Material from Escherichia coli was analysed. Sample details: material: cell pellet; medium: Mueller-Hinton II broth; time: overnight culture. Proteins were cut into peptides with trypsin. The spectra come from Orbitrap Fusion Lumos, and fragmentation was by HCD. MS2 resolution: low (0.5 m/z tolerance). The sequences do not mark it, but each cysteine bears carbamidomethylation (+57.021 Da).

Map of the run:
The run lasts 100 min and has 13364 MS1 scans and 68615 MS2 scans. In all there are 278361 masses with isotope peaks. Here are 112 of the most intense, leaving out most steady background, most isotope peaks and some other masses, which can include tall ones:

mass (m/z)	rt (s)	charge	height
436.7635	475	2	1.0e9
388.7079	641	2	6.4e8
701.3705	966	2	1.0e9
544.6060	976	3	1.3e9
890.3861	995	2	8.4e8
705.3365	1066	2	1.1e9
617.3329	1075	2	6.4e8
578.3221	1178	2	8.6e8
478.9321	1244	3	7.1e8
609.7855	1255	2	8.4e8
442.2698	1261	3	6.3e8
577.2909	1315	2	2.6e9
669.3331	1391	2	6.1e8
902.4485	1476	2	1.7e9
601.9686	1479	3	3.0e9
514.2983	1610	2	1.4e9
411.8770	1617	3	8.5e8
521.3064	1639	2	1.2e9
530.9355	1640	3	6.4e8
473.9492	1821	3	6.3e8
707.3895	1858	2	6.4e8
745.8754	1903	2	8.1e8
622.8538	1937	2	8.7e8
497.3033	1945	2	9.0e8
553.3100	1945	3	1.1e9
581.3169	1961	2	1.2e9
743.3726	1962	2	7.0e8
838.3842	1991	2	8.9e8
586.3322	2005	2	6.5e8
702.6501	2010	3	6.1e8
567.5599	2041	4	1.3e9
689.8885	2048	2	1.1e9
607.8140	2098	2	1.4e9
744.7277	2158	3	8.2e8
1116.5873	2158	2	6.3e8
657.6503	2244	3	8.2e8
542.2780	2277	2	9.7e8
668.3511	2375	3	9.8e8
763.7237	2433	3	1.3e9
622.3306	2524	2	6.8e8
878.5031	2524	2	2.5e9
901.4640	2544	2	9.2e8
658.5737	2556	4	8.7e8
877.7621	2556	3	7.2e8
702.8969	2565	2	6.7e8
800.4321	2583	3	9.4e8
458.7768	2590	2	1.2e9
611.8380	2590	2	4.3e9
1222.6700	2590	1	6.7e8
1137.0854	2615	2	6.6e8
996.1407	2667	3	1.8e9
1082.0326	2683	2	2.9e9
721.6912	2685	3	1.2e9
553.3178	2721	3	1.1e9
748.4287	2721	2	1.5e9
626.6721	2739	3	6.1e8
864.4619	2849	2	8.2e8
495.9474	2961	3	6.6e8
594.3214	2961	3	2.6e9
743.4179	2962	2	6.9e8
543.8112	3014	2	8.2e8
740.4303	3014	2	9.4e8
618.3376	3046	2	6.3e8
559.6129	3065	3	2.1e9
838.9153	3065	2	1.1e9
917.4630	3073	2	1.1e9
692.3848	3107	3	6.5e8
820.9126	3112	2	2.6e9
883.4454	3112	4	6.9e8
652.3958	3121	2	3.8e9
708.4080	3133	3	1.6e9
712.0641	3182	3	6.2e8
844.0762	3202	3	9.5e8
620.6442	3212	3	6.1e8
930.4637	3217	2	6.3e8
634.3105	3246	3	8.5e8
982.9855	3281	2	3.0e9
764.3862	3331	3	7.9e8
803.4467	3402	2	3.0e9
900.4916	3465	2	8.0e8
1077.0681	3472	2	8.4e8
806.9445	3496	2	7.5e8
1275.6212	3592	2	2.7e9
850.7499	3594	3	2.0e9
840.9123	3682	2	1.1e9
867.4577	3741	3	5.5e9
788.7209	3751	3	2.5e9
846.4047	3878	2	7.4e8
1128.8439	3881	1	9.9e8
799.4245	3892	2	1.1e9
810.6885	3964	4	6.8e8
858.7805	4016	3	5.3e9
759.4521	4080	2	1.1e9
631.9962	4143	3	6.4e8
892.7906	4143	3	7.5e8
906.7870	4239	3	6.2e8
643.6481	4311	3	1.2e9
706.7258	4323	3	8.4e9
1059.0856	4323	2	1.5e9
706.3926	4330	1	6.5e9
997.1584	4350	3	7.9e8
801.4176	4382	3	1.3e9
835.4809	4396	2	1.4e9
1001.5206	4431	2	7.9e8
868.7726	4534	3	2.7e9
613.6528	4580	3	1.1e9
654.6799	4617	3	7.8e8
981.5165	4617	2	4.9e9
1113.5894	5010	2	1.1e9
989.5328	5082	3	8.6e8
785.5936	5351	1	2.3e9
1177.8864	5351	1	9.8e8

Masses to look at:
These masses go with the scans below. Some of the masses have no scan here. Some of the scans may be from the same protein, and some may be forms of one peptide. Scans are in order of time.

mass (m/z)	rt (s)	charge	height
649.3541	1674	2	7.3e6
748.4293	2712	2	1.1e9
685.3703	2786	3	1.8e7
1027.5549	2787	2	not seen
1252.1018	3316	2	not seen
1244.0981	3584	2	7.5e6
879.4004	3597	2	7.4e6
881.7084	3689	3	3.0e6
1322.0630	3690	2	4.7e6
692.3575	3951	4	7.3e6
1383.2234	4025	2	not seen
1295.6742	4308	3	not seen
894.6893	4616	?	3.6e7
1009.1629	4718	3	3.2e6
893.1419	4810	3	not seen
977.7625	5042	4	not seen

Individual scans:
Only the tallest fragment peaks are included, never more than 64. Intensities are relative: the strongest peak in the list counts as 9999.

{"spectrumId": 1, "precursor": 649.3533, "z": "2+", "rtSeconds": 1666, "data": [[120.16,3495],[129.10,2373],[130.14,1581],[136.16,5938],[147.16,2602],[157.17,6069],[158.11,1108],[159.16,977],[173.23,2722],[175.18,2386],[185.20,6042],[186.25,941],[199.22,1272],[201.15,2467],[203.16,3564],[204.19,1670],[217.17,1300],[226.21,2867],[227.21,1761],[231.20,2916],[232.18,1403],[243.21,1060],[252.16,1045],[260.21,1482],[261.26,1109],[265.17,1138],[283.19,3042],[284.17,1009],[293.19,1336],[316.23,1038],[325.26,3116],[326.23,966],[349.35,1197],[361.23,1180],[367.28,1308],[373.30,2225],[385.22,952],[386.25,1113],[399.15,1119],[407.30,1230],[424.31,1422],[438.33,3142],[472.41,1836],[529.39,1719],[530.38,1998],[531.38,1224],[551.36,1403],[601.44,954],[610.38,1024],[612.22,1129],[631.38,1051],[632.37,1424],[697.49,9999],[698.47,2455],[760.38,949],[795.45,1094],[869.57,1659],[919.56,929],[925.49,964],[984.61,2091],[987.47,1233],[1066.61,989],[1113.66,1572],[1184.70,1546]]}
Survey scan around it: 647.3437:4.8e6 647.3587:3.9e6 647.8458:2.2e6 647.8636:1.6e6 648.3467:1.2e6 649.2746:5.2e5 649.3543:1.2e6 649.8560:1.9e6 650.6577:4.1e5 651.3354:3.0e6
Hits:
#1 IAEDGDPQVLIK, secure
Fragment assignments: 147.16 [y1], 260.21 [y2], 373.30 [y3], 472.41 [y4], 697.49 [y6], 349.35 [y6^2+], 869.57 [y8], 984.61 [y9], 1113.66 [y10], 1184.70 [y11], 185.20 [b2], 601.44 [b6], 925.49 [b9], 129.10 [y1-H2O], 243.21 [y2-NH3], 157.17 [a2], 698.47 [y6 iso1]

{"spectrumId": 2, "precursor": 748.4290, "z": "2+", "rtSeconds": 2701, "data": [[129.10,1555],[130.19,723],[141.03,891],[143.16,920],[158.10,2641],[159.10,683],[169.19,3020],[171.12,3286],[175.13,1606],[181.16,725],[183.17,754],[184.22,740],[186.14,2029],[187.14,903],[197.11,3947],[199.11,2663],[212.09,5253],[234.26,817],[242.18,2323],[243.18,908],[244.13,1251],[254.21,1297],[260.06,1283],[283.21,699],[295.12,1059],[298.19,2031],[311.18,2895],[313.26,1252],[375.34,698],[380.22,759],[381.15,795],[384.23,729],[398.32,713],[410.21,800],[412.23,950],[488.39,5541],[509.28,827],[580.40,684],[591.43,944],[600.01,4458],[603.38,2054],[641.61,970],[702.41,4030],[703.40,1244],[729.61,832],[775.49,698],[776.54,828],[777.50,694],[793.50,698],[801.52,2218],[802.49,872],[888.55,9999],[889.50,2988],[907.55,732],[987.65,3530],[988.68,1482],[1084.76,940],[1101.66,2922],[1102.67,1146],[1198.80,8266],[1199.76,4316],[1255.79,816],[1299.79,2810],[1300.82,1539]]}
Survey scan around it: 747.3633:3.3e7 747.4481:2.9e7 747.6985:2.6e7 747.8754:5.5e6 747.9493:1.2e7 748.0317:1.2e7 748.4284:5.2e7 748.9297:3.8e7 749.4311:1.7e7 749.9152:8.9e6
Hits:
#1 VPTPNVSVVDLTVR, secure
Fragment assignments: 175.13 [y1], 375.34 [y3], 488.39 [y4], 603.38 [y5], 702.41 [y6], 801.52 [y7], 888.55 [y8], 987.65 [y9], 1101.66 [y10], 1198.80 [y11], 600.01 [y11^2+], 1299.79 [y12], 197.11 [b2], 298.19 [b3], 509.28 [b5], 158.10 [y1-NH3], 591.43 [b6-NH3], 776.54 [b8-H2O], 169.19 [a2], 580.40 [a6], 703.40 [y6 iso1], 802.49 [y7 iso1], 889.50 [y8 iso1], 988.68 [y9 iso1], 1102.67 [y10 iso1], 1199.76 [y11 iso1], 1300.82 [y12 iso1]

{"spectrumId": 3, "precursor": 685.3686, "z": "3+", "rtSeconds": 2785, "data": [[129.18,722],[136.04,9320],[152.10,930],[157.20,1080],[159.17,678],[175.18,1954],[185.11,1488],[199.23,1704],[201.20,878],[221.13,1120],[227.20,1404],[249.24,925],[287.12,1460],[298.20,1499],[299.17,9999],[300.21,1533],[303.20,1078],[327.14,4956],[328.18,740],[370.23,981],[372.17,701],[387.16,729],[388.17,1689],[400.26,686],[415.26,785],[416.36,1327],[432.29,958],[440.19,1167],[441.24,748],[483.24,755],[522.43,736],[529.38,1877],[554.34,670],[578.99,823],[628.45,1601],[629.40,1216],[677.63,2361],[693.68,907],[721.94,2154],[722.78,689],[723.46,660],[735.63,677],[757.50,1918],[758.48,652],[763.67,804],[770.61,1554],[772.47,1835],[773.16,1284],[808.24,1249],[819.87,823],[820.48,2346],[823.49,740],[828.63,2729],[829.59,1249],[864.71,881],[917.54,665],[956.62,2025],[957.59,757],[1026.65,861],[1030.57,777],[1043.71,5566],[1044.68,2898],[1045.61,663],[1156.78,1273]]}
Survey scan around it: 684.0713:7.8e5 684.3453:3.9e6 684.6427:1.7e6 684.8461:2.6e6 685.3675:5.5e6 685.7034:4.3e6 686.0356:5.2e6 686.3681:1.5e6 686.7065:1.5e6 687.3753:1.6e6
Hits:
#1 YYLATGGGDISQAEVLLKR, secure
Fragment assignments: 175.18 [y1], 303.20 [y2], 152.10 [y2^2+], 416.36 [y3], 529.38 [y4], 628.45 [y5], 757.50 [y6], 828.63 [y7], 415.26 [y7^2+], 956.62 [y8], 1043.71 [y9], 522.43 [y9^2+], 1156.78 [y10], 578.99 [y10^2+], 693.68 [y13^2+], 721.94 [y14^2+], 772.47 [y15^2+], 808.24 [y16^2+], 864.71 [y17^2+], 327.14 [b2], 440.19 [b3], 819.87 [b16^2+], 157.20 [y1-H2O], 1026.65 [y9-NH3], 299.17 [a2], 483.24 [a4], 763.67 [b15^2+ or y15-H2O^2+], 136.04 [immonium Y], 758.48 [y6 iso1], 829.59 [y7 iso1], 957.59 [y8 iso1], 1044.68 [y9 iso1]

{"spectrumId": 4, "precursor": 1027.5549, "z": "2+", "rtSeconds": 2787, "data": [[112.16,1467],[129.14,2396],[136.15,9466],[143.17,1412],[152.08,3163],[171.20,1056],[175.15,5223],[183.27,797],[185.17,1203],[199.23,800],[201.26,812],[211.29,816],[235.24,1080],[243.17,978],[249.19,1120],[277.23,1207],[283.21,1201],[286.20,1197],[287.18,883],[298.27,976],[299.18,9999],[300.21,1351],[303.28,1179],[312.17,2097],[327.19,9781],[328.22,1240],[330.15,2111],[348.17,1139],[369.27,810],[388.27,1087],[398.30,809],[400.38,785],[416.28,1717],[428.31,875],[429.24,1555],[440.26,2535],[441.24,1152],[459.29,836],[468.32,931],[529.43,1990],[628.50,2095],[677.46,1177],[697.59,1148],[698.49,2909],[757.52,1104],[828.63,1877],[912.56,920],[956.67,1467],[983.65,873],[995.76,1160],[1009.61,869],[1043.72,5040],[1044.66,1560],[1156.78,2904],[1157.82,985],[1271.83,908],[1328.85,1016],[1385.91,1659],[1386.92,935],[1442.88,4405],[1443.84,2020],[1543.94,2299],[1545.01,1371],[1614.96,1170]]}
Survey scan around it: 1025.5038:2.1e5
Same neutral mass as scan 3, in a different charge state and at about the same time. The peaks in common include scan 3's y3, y4, y5, y6, y7, y8, y9 and y10.
Hits:
#1 YYLATGGGDISQAEVLLKR, secure
Fragment assignments: 175.15 [y1], 303.28 [y2], 416.28 [y3], 529.43 [y4], 628.50 [y5], 757.52 [y6], 828.63 [y7], 956.67 [y8], 1043.72 [y9], 1156.78 [y10], 1271.83 [y11], 1328.85 [y12], 1385.91 [y13], 1442.88 [y14], 1543.94 [y15], 1614.96 [y16], 327.19 [b2], 440.26 [b3], 286.20 [y2-NH3], 398.30 [y3-H2O], 299.18 [a2], 698.49 [a7], 1044.66 [y9 iso1], 1157.82 [y10 iso1], 1386.92 [y13 iso1], 1443.84 [y14 iso1], 1545.01 [y15 iso1]

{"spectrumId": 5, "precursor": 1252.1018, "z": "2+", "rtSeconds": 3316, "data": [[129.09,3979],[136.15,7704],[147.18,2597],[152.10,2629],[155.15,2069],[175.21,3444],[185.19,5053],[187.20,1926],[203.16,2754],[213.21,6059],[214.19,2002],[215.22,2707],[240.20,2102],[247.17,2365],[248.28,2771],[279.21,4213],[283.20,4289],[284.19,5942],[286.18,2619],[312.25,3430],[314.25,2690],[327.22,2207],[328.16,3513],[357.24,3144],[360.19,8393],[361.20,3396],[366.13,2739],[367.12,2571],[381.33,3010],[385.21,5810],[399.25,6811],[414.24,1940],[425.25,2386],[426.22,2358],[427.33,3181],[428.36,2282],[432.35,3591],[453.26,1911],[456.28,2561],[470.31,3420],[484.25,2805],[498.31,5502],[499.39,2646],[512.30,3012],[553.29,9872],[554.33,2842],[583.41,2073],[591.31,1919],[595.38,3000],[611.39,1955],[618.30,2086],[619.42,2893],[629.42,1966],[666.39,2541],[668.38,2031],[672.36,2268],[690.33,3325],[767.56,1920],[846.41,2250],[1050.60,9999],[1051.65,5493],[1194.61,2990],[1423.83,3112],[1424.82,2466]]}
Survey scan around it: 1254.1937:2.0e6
Hits:
#1 IVM[+15.9949]MSSVTGDMVADPGETAYALTK, uncertain
#2 IVMMSSVTGDM[+15.9949]VADPGETAYALTK, outside chance
#3 IVMM[+15.9949]SSVTGDMVADPGETAYALTK, outside chance
Fragment assignments, assuming the first: 147.18 [y1], 248.28 [y2], 432.35 [y4], 595.38 [y5], 666.39 [y6], 767.56 [y7], 1050.60 [y10], 668.38 [y13^2+], 213.21 [b2], 360.19 [b3], 129.09 [y1-H2O], 414.24 [y4-H2O], 185.19 [a2], 136.15 [immonium Y], 1051.65 [y10 iso1]

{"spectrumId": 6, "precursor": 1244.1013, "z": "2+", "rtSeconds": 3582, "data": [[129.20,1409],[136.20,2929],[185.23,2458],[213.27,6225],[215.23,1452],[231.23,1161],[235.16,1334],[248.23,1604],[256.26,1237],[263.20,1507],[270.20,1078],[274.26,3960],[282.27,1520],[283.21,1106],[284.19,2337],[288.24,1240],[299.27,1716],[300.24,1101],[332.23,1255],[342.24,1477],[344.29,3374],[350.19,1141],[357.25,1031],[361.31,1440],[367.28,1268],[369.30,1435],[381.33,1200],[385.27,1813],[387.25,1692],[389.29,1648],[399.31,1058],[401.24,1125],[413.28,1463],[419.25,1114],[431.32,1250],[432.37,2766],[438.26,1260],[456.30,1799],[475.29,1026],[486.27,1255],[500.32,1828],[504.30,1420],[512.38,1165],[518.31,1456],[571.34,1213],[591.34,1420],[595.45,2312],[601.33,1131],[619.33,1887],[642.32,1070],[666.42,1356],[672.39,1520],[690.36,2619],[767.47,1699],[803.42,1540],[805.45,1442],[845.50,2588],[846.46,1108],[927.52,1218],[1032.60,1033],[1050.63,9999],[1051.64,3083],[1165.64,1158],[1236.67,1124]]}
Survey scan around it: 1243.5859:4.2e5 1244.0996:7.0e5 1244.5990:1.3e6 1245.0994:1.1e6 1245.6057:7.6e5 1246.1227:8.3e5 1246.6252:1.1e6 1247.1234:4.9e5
Hits:
#1 IVMMSSVTGDMVADPGETAYALTK, secure
Fragment assignments: 248.23 [y2], 361.31 [y3], 432.37 [y4], 595.45 [y5], 666.42 [y6], 767.47 [y7], 1050.63 [y10], 1165.64 [y11], 1236.67 [y12], 213.27 [b2], 344.29 [b3], 475.29 [b4], 129.20 [y1-H2O], 231.23 [y2-NH3], 1032.60 [y10-H2O], 185.23 [a2], 136.20 [immonium Y], 1051.64 [y10 iso1]

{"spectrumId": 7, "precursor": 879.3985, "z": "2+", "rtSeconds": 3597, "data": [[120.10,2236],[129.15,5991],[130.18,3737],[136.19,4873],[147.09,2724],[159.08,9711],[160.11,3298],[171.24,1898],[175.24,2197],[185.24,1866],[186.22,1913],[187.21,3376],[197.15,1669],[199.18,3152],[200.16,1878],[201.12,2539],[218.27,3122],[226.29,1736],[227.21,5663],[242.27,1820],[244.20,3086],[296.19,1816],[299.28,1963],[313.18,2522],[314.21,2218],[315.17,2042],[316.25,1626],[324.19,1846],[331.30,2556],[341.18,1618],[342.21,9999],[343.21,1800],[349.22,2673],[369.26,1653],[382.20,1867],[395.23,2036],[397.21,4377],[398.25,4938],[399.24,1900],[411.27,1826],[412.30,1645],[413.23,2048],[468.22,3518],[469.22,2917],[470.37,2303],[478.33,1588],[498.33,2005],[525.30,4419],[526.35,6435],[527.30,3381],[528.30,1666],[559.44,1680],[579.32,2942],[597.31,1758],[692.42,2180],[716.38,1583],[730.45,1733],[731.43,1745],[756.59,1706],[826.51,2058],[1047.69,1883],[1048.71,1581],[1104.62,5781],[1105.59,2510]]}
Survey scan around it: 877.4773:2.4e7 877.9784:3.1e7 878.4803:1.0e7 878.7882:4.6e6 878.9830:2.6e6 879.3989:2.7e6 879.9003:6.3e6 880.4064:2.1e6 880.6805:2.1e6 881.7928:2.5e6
Hits:
#1 [-17.0265]-QSNPEDPESVLTEMAK, secure
Fragment assignments: 147.09 [y1], 218.27 [y2], 349.22 [y3], 478.33 [y4], 579.32 [y5], 692.42 [y6], 1104.62 [y10], 199.18 [b2], 313.18 [b3], 129.15 [y1-H2O], 331.30 [y3-H2O], 296.19 [b3-NH3], 171.24 [a2], 382.20 [a4], 1105.59 [y10 iso1]

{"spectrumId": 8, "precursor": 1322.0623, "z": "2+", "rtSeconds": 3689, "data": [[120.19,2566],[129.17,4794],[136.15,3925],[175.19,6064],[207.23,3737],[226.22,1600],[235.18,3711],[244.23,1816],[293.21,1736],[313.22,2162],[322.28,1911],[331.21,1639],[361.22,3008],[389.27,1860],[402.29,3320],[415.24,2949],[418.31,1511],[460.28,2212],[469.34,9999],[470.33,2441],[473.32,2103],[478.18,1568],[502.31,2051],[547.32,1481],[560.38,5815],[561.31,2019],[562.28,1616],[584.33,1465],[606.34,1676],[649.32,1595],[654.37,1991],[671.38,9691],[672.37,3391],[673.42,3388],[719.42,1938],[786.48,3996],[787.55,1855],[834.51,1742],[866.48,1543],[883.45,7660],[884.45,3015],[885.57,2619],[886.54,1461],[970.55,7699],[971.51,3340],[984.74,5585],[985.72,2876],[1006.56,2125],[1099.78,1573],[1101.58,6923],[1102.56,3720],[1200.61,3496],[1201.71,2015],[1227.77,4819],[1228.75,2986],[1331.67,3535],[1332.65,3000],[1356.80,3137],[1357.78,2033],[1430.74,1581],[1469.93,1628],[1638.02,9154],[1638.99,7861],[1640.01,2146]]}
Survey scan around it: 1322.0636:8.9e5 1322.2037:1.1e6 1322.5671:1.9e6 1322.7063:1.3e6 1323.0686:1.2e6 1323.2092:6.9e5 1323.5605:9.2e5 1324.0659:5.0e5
Hits:
#1 AYENSFSGNQDVMVMSPDSDFFR, secure
Fragment assignments: 175.19 [y1], 322.28 [y2], 469.34 [y3], 584.33 [y4], 671.38 [y5], 786.48 [y6], 883.45 [y7], 970.55 [y8], 1101.58 [y9], 1200.61 [y10], 1331.67 [y11], 1430.74 [y12], 235.18 [b2], 478.18 [b4], 654.37 [y5-NH3], 866.48 [y7-NH3], 460.28 [b4-H2O], 547.32 [b5-H2O], 207.23 [a2], 120.19 [immonium F], 136.15 [immonium Y], 470.33 [y3 iso1], 672.37 [y5 iso1], 787.55 [y6 iso1], 884.45 [y7 iso1], 971.51 [y8 iso1], 1102.56 [y9 iso1], 1201.71 [y10 iso1], 1332.65 [y11 iso1]

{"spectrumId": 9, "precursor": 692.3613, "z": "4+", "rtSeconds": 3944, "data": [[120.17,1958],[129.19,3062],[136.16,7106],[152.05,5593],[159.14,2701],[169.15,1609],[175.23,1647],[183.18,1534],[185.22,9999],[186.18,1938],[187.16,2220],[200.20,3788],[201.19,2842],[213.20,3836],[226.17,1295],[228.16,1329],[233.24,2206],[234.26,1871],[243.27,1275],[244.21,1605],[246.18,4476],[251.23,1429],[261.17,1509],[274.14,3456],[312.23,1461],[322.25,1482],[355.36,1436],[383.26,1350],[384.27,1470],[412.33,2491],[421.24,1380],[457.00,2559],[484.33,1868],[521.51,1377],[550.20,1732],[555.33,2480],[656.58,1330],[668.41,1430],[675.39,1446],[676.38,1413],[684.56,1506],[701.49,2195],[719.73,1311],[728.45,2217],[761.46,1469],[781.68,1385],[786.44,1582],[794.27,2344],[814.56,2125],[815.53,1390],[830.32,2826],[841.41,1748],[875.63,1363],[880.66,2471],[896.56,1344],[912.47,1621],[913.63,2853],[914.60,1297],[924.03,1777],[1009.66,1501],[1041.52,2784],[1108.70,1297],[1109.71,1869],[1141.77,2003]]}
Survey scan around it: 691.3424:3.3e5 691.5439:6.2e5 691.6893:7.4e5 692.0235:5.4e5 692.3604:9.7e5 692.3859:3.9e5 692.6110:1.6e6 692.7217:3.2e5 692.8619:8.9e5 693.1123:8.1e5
Hits:
#1 LVSWYDNETGYSNKVLDLIAHISK isolated at M+1, uncertain
#2 LVSWYDNETGYSN[+0.9840]KVLDLIAHISK, outside chance
Fragment assignments, assuming the first: 484.33 [y4], 555.33 [y5], 668.41 [y6], 781.68 [y7], 896.56 [y8], 1009.66 [y9], 1108.70 [y10], 719.73 [y13^2+], 213.20 [b2], 1141.77 [b20^2+], 129.19 [y1-H2O], 185.22 [a2], 136.16 [immonium Y], 159.14 [immonium W]

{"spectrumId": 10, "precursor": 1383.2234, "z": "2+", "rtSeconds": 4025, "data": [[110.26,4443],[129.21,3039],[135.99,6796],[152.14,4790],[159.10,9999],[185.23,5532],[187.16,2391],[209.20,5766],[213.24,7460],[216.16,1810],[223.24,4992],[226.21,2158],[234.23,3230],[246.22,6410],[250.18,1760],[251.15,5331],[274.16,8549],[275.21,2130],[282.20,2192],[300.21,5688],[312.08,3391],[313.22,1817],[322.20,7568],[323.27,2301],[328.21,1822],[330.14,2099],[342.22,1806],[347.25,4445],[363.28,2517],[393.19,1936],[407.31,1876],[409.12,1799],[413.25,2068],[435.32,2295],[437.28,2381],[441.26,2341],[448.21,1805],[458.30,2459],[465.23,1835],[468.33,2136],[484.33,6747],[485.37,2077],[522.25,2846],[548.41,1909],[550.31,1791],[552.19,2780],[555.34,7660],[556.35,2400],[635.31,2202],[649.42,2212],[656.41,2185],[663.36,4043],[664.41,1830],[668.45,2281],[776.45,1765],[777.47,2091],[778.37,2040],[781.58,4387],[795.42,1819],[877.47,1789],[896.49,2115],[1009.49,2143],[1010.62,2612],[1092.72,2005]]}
Hits:
#1 LVSWYDNETGYSNKVLDLIAHISK, probable
Fragment assignments: 234.23 [y2], 347.25 [y3], 484.33 [y4], 555.34 [y5], 668.45 [y6], 781.58 [y7], 896.49 [y8], 213.24 [b2], 300.21 [b3], 649.42 [b5], 129.21 [y1-H2O], 216.16 [y2-H2O], 282.20 [b3-H2O], 468.33 [b4-H2O], 185.23 [a2], 458.30 [a4], 110.26 [immonium H], 135.99 [immonium Y], 159.10 [immonium W], 485.37 [y4 iso1], 556.35 [y5 iso1]

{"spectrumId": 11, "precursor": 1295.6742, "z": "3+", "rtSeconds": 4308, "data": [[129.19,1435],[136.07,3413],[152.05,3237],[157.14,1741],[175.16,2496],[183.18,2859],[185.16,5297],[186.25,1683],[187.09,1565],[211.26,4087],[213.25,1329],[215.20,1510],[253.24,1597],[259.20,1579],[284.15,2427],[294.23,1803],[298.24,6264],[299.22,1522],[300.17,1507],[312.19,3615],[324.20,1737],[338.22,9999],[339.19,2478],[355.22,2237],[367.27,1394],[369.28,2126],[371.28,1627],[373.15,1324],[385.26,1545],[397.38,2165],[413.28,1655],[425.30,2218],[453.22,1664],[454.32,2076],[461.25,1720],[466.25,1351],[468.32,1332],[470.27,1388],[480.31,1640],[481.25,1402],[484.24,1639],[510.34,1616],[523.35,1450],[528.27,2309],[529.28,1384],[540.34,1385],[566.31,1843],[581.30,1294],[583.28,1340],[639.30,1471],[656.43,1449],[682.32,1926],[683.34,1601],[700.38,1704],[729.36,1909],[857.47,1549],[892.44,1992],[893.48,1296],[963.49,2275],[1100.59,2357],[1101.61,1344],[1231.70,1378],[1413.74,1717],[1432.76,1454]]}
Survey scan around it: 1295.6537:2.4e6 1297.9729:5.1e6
Hits: unassigned

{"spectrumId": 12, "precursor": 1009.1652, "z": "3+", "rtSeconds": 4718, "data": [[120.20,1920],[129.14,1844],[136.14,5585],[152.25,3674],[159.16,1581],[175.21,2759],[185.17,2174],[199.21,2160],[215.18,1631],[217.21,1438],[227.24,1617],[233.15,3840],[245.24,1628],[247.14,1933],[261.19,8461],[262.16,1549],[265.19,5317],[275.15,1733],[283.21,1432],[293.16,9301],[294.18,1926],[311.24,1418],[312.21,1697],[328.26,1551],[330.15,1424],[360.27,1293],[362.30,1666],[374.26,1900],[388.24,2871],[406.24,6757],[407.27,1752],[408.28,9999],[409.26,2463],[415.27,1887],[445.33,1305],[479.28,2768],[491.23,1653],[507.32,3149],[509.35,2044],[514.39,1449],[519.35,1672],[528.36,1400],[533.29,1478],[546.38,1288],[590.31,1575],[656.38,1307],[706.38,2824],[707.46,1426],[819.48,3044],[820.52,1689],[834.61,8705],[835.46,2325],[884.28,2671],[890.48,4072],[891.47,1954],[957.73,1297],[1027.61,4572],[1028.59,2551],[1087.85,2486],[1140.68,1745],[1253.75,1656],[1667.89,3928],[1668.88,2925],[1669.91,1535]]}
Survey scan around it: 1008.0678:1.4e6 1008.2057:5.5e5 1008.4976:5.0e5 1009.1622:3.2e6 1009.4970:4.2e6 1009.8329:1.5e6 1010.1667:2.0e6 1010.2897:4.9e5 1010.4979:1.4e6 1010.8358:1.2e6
Hits:
#1 EYLIMTTPYFVPSDDLLHAICTAAQR, secure
Fragment assignments: 175.21 [y1], 152.25 [y2^2+], 374.26 [y3], 445.33 [y4], 546.38 [y5], 706.38 [y6], 819.48 [y7], 890.48 [y8], 1027.61 [y9], 514.39 [y9^2+], 1140.68 [y10], 1253.75 [y11], 1667.89 [y15], 834.61 [y15^2+], 884.28 [y16^2+], 957.73 [y17^2+], 1087.85 [y19^2+], 293.16 [b2], 406.24 [b3], 519.35 [b4], 528.36 [y5-H2O], 275.15 [b2-H2O], 388.24 [b3-H2O], 265.19 [a2], 120.20 [immonium F], 136.14 [immonium Y], 407.27 [b3 iso1], 707.46 [y6 iso1], 820.52 [y7 iso1], 891.47 [y8 iso1], 1028.59 [y9 iso1], 1668.88 [y15 iso1]

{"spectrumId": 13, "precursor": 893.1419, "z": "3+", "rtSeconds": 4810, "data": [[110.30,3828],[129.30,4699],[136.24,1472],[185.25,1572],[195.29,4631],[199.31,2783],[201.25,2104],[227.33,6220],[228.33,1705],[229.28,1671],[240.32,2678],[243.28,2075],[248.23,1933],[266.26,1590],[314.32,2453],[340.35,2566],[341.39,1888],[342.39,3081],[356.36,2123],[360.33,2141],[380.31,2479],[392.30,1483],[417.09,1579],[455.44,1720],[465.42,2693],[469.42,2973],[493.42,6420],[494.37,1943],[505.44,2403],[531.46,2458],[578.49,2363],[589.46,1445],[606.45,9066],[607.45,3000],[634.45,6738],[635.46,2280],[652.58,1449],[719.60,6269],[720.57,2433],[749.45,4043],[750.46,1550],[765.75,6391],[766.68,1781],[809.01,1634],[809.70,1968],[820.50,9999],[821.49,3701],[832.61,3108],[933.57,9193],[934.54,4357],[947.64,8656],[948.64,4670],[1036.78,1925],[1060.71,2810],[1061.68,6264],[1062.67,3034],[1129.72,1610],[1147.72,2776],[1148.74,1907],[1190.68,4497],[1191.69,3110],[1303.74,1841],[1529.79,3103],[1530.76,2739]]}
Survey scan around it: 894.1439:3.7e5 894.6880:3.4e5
Hits:
#1 HGANLILLDISPEIEKLADELCGR isolated at M+1, probable
Fragment assignments: 392.30 [y3], 505.44 [y4], 634.45 [y5], 749.45 [y6], 820.50 [y7], 933.57 [y8], 1061.68 [y9], 1190.68 [y10], 1303.74 [y11], 652.58 [y11^2+], 1529.79 [y13], 765.75 [y13^2+], 195.29 [b2], 266.26 [b3], 380.31 [b4], 493.42 [b5], 606.45 [b6], 719.60 [b7], 360.33 [b7^2+], 832.61 [b8], 417.09 [b8^2+], 947.64 [b9], 1060.71 [b10], 1147.72 [b11], 248.23 [b3-H2O], 589.46 [b6-NH3], 1129.72 [b11-H2O], 578.49 [a6], 465.42 [a5 or b9-H2O^2+], 110.30 [immonium H], 494.37 [b5 iso1], 607.45 [b6 iso1], 635.46 [y5 iso1], 720.57 [b7 iso1], 750.46 [y6 iso1], 821.49 [y7 iso1], 934.54 [y8 iso1], 948.64 [b9 iso1], 1062.67 [y9 iso1], 1148.74 [b11 iso1], 1191.69 [y10 iso1], 1530.76 [y13 iso1]

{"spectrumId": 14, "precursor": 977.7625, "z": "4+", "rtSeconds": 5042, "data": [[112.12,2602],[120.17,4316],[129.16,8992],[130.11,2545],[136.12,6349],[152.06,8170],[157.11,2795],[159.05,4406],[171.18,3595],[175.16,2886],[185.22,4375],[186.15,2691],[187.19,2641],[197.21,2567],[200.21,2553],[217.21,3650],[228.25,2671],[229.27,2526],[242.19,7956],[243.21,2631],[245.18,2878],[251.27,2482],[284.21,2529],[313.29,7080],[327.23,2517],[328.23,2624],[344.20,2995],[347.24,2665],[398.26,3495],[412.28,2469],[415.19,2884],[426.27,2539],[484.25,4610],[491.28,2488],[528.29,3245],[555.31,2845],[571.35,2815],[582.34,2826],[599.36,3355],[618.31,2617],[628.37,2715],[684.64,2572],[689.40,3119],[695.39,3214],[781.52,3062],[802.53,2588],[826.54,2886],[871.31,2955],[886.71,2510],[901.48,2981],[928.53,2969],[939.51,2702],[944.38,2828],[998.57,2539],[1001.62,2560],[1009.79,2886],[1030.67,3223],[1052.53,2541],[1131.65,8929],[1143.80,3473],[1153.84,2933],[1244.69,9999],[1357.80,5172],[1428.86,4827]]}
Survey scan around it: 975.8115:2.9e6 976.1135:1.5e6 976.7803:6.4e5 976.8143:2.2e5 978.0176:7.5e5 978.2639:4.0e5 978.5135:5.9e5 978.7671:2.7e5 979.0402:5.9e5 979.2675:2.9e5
Against scan 10, the neutral mass is about 1142.59 Da heavier. Recurring here: scan 10's y3, y4, y5 and y7.
Hits:
#1 AGIALNDNFVKLVSWYDNETGYSNKVLDLIAHISK, probable
Fragment assignments: 347.24 [y3], 484.25 [y4], 555.31 [y5], 781.52 [y7], 1009.79 [y9], 1001.62 [y18^2+], 129.16 [b2], 242.19 [b3], 313.29 [b4], 157.11 [b4^2+], 426.27 [b5], 328.23 [b7^2+], 1143.80 [b11], 217.21 [y2-NH3], 998.57 [b10-NH3 or y26^3+], 120.17 [immonium F], 136.12 [immonium Y], 159.05 [immonium W]

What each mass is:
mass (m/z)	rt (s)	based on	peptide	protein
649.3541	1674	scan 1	IAEDGDPQVLIK	glnQ
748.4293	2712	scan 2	VPTPNVSVVDLTVR	gapA
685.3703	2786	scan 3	YYLATGGGDISQAEVLLKR	hflC
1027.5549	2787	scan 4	YYLATGGGDISQAEVLLKR	hflC
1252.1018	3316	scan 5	IVM[+15.9949]MSSVTGDMVADPGETAYALTK (site uncertain)	ucpA
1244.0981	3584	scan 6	IVMMSSVTGDMVADPGETAYALTK	ucpA
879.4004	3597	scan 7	[-17.0265]-QSNPEDPESVLTEMAK	ucpA
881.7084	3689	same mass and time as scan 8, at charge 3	AYENSFSGNQDVMVMSPDSDFFR	hflC
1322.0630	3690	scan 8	AYENSFSGNQDVMVMSPDSDFFR	hflC
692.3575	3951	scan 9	LVSWYDNETGYSNKVLDLIAHISK isolated at M+1 (uncertain)	gapA
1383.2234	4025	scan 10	LVSWYDNETGYSNKVLDLIAHISK	gapA
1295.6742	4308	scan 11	unassigned	-
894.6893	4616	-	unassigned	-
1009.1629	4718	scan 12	EYLIMTTPYFVPSDDLLHAICTAAQR	clsA
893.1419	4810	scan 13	HGANLILLDISPEIEKLADELCGR isolated at M+1	ucpA
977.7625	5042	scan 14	AGIALNDNFVKLVSWYDNETGYSNKVLDLIAHISK	gapA

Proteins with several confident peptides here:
- Scans 2, 9, 10 and 14: 3 peptides of Glyceraldehyde-3-phosphate dehydrogenase A (gapA, P0A9B4). These scans cover residues 233-246 and 297-331 of its 331 residues.
- Scans 3, 4 and 8: 2 peptides of Modulator of FtsH protease HflC (hflC, P0ABC5). These scans cover residues 103-121 and 302-324 of its 334 residues.
- Scans 5, 6, 7 and 13: 3 peptides of Oxidoreductase UcpA (ucpA, Q8XBJ4). These scans cover residues 29-52, 136-159 and 199-214 of its 263 residues.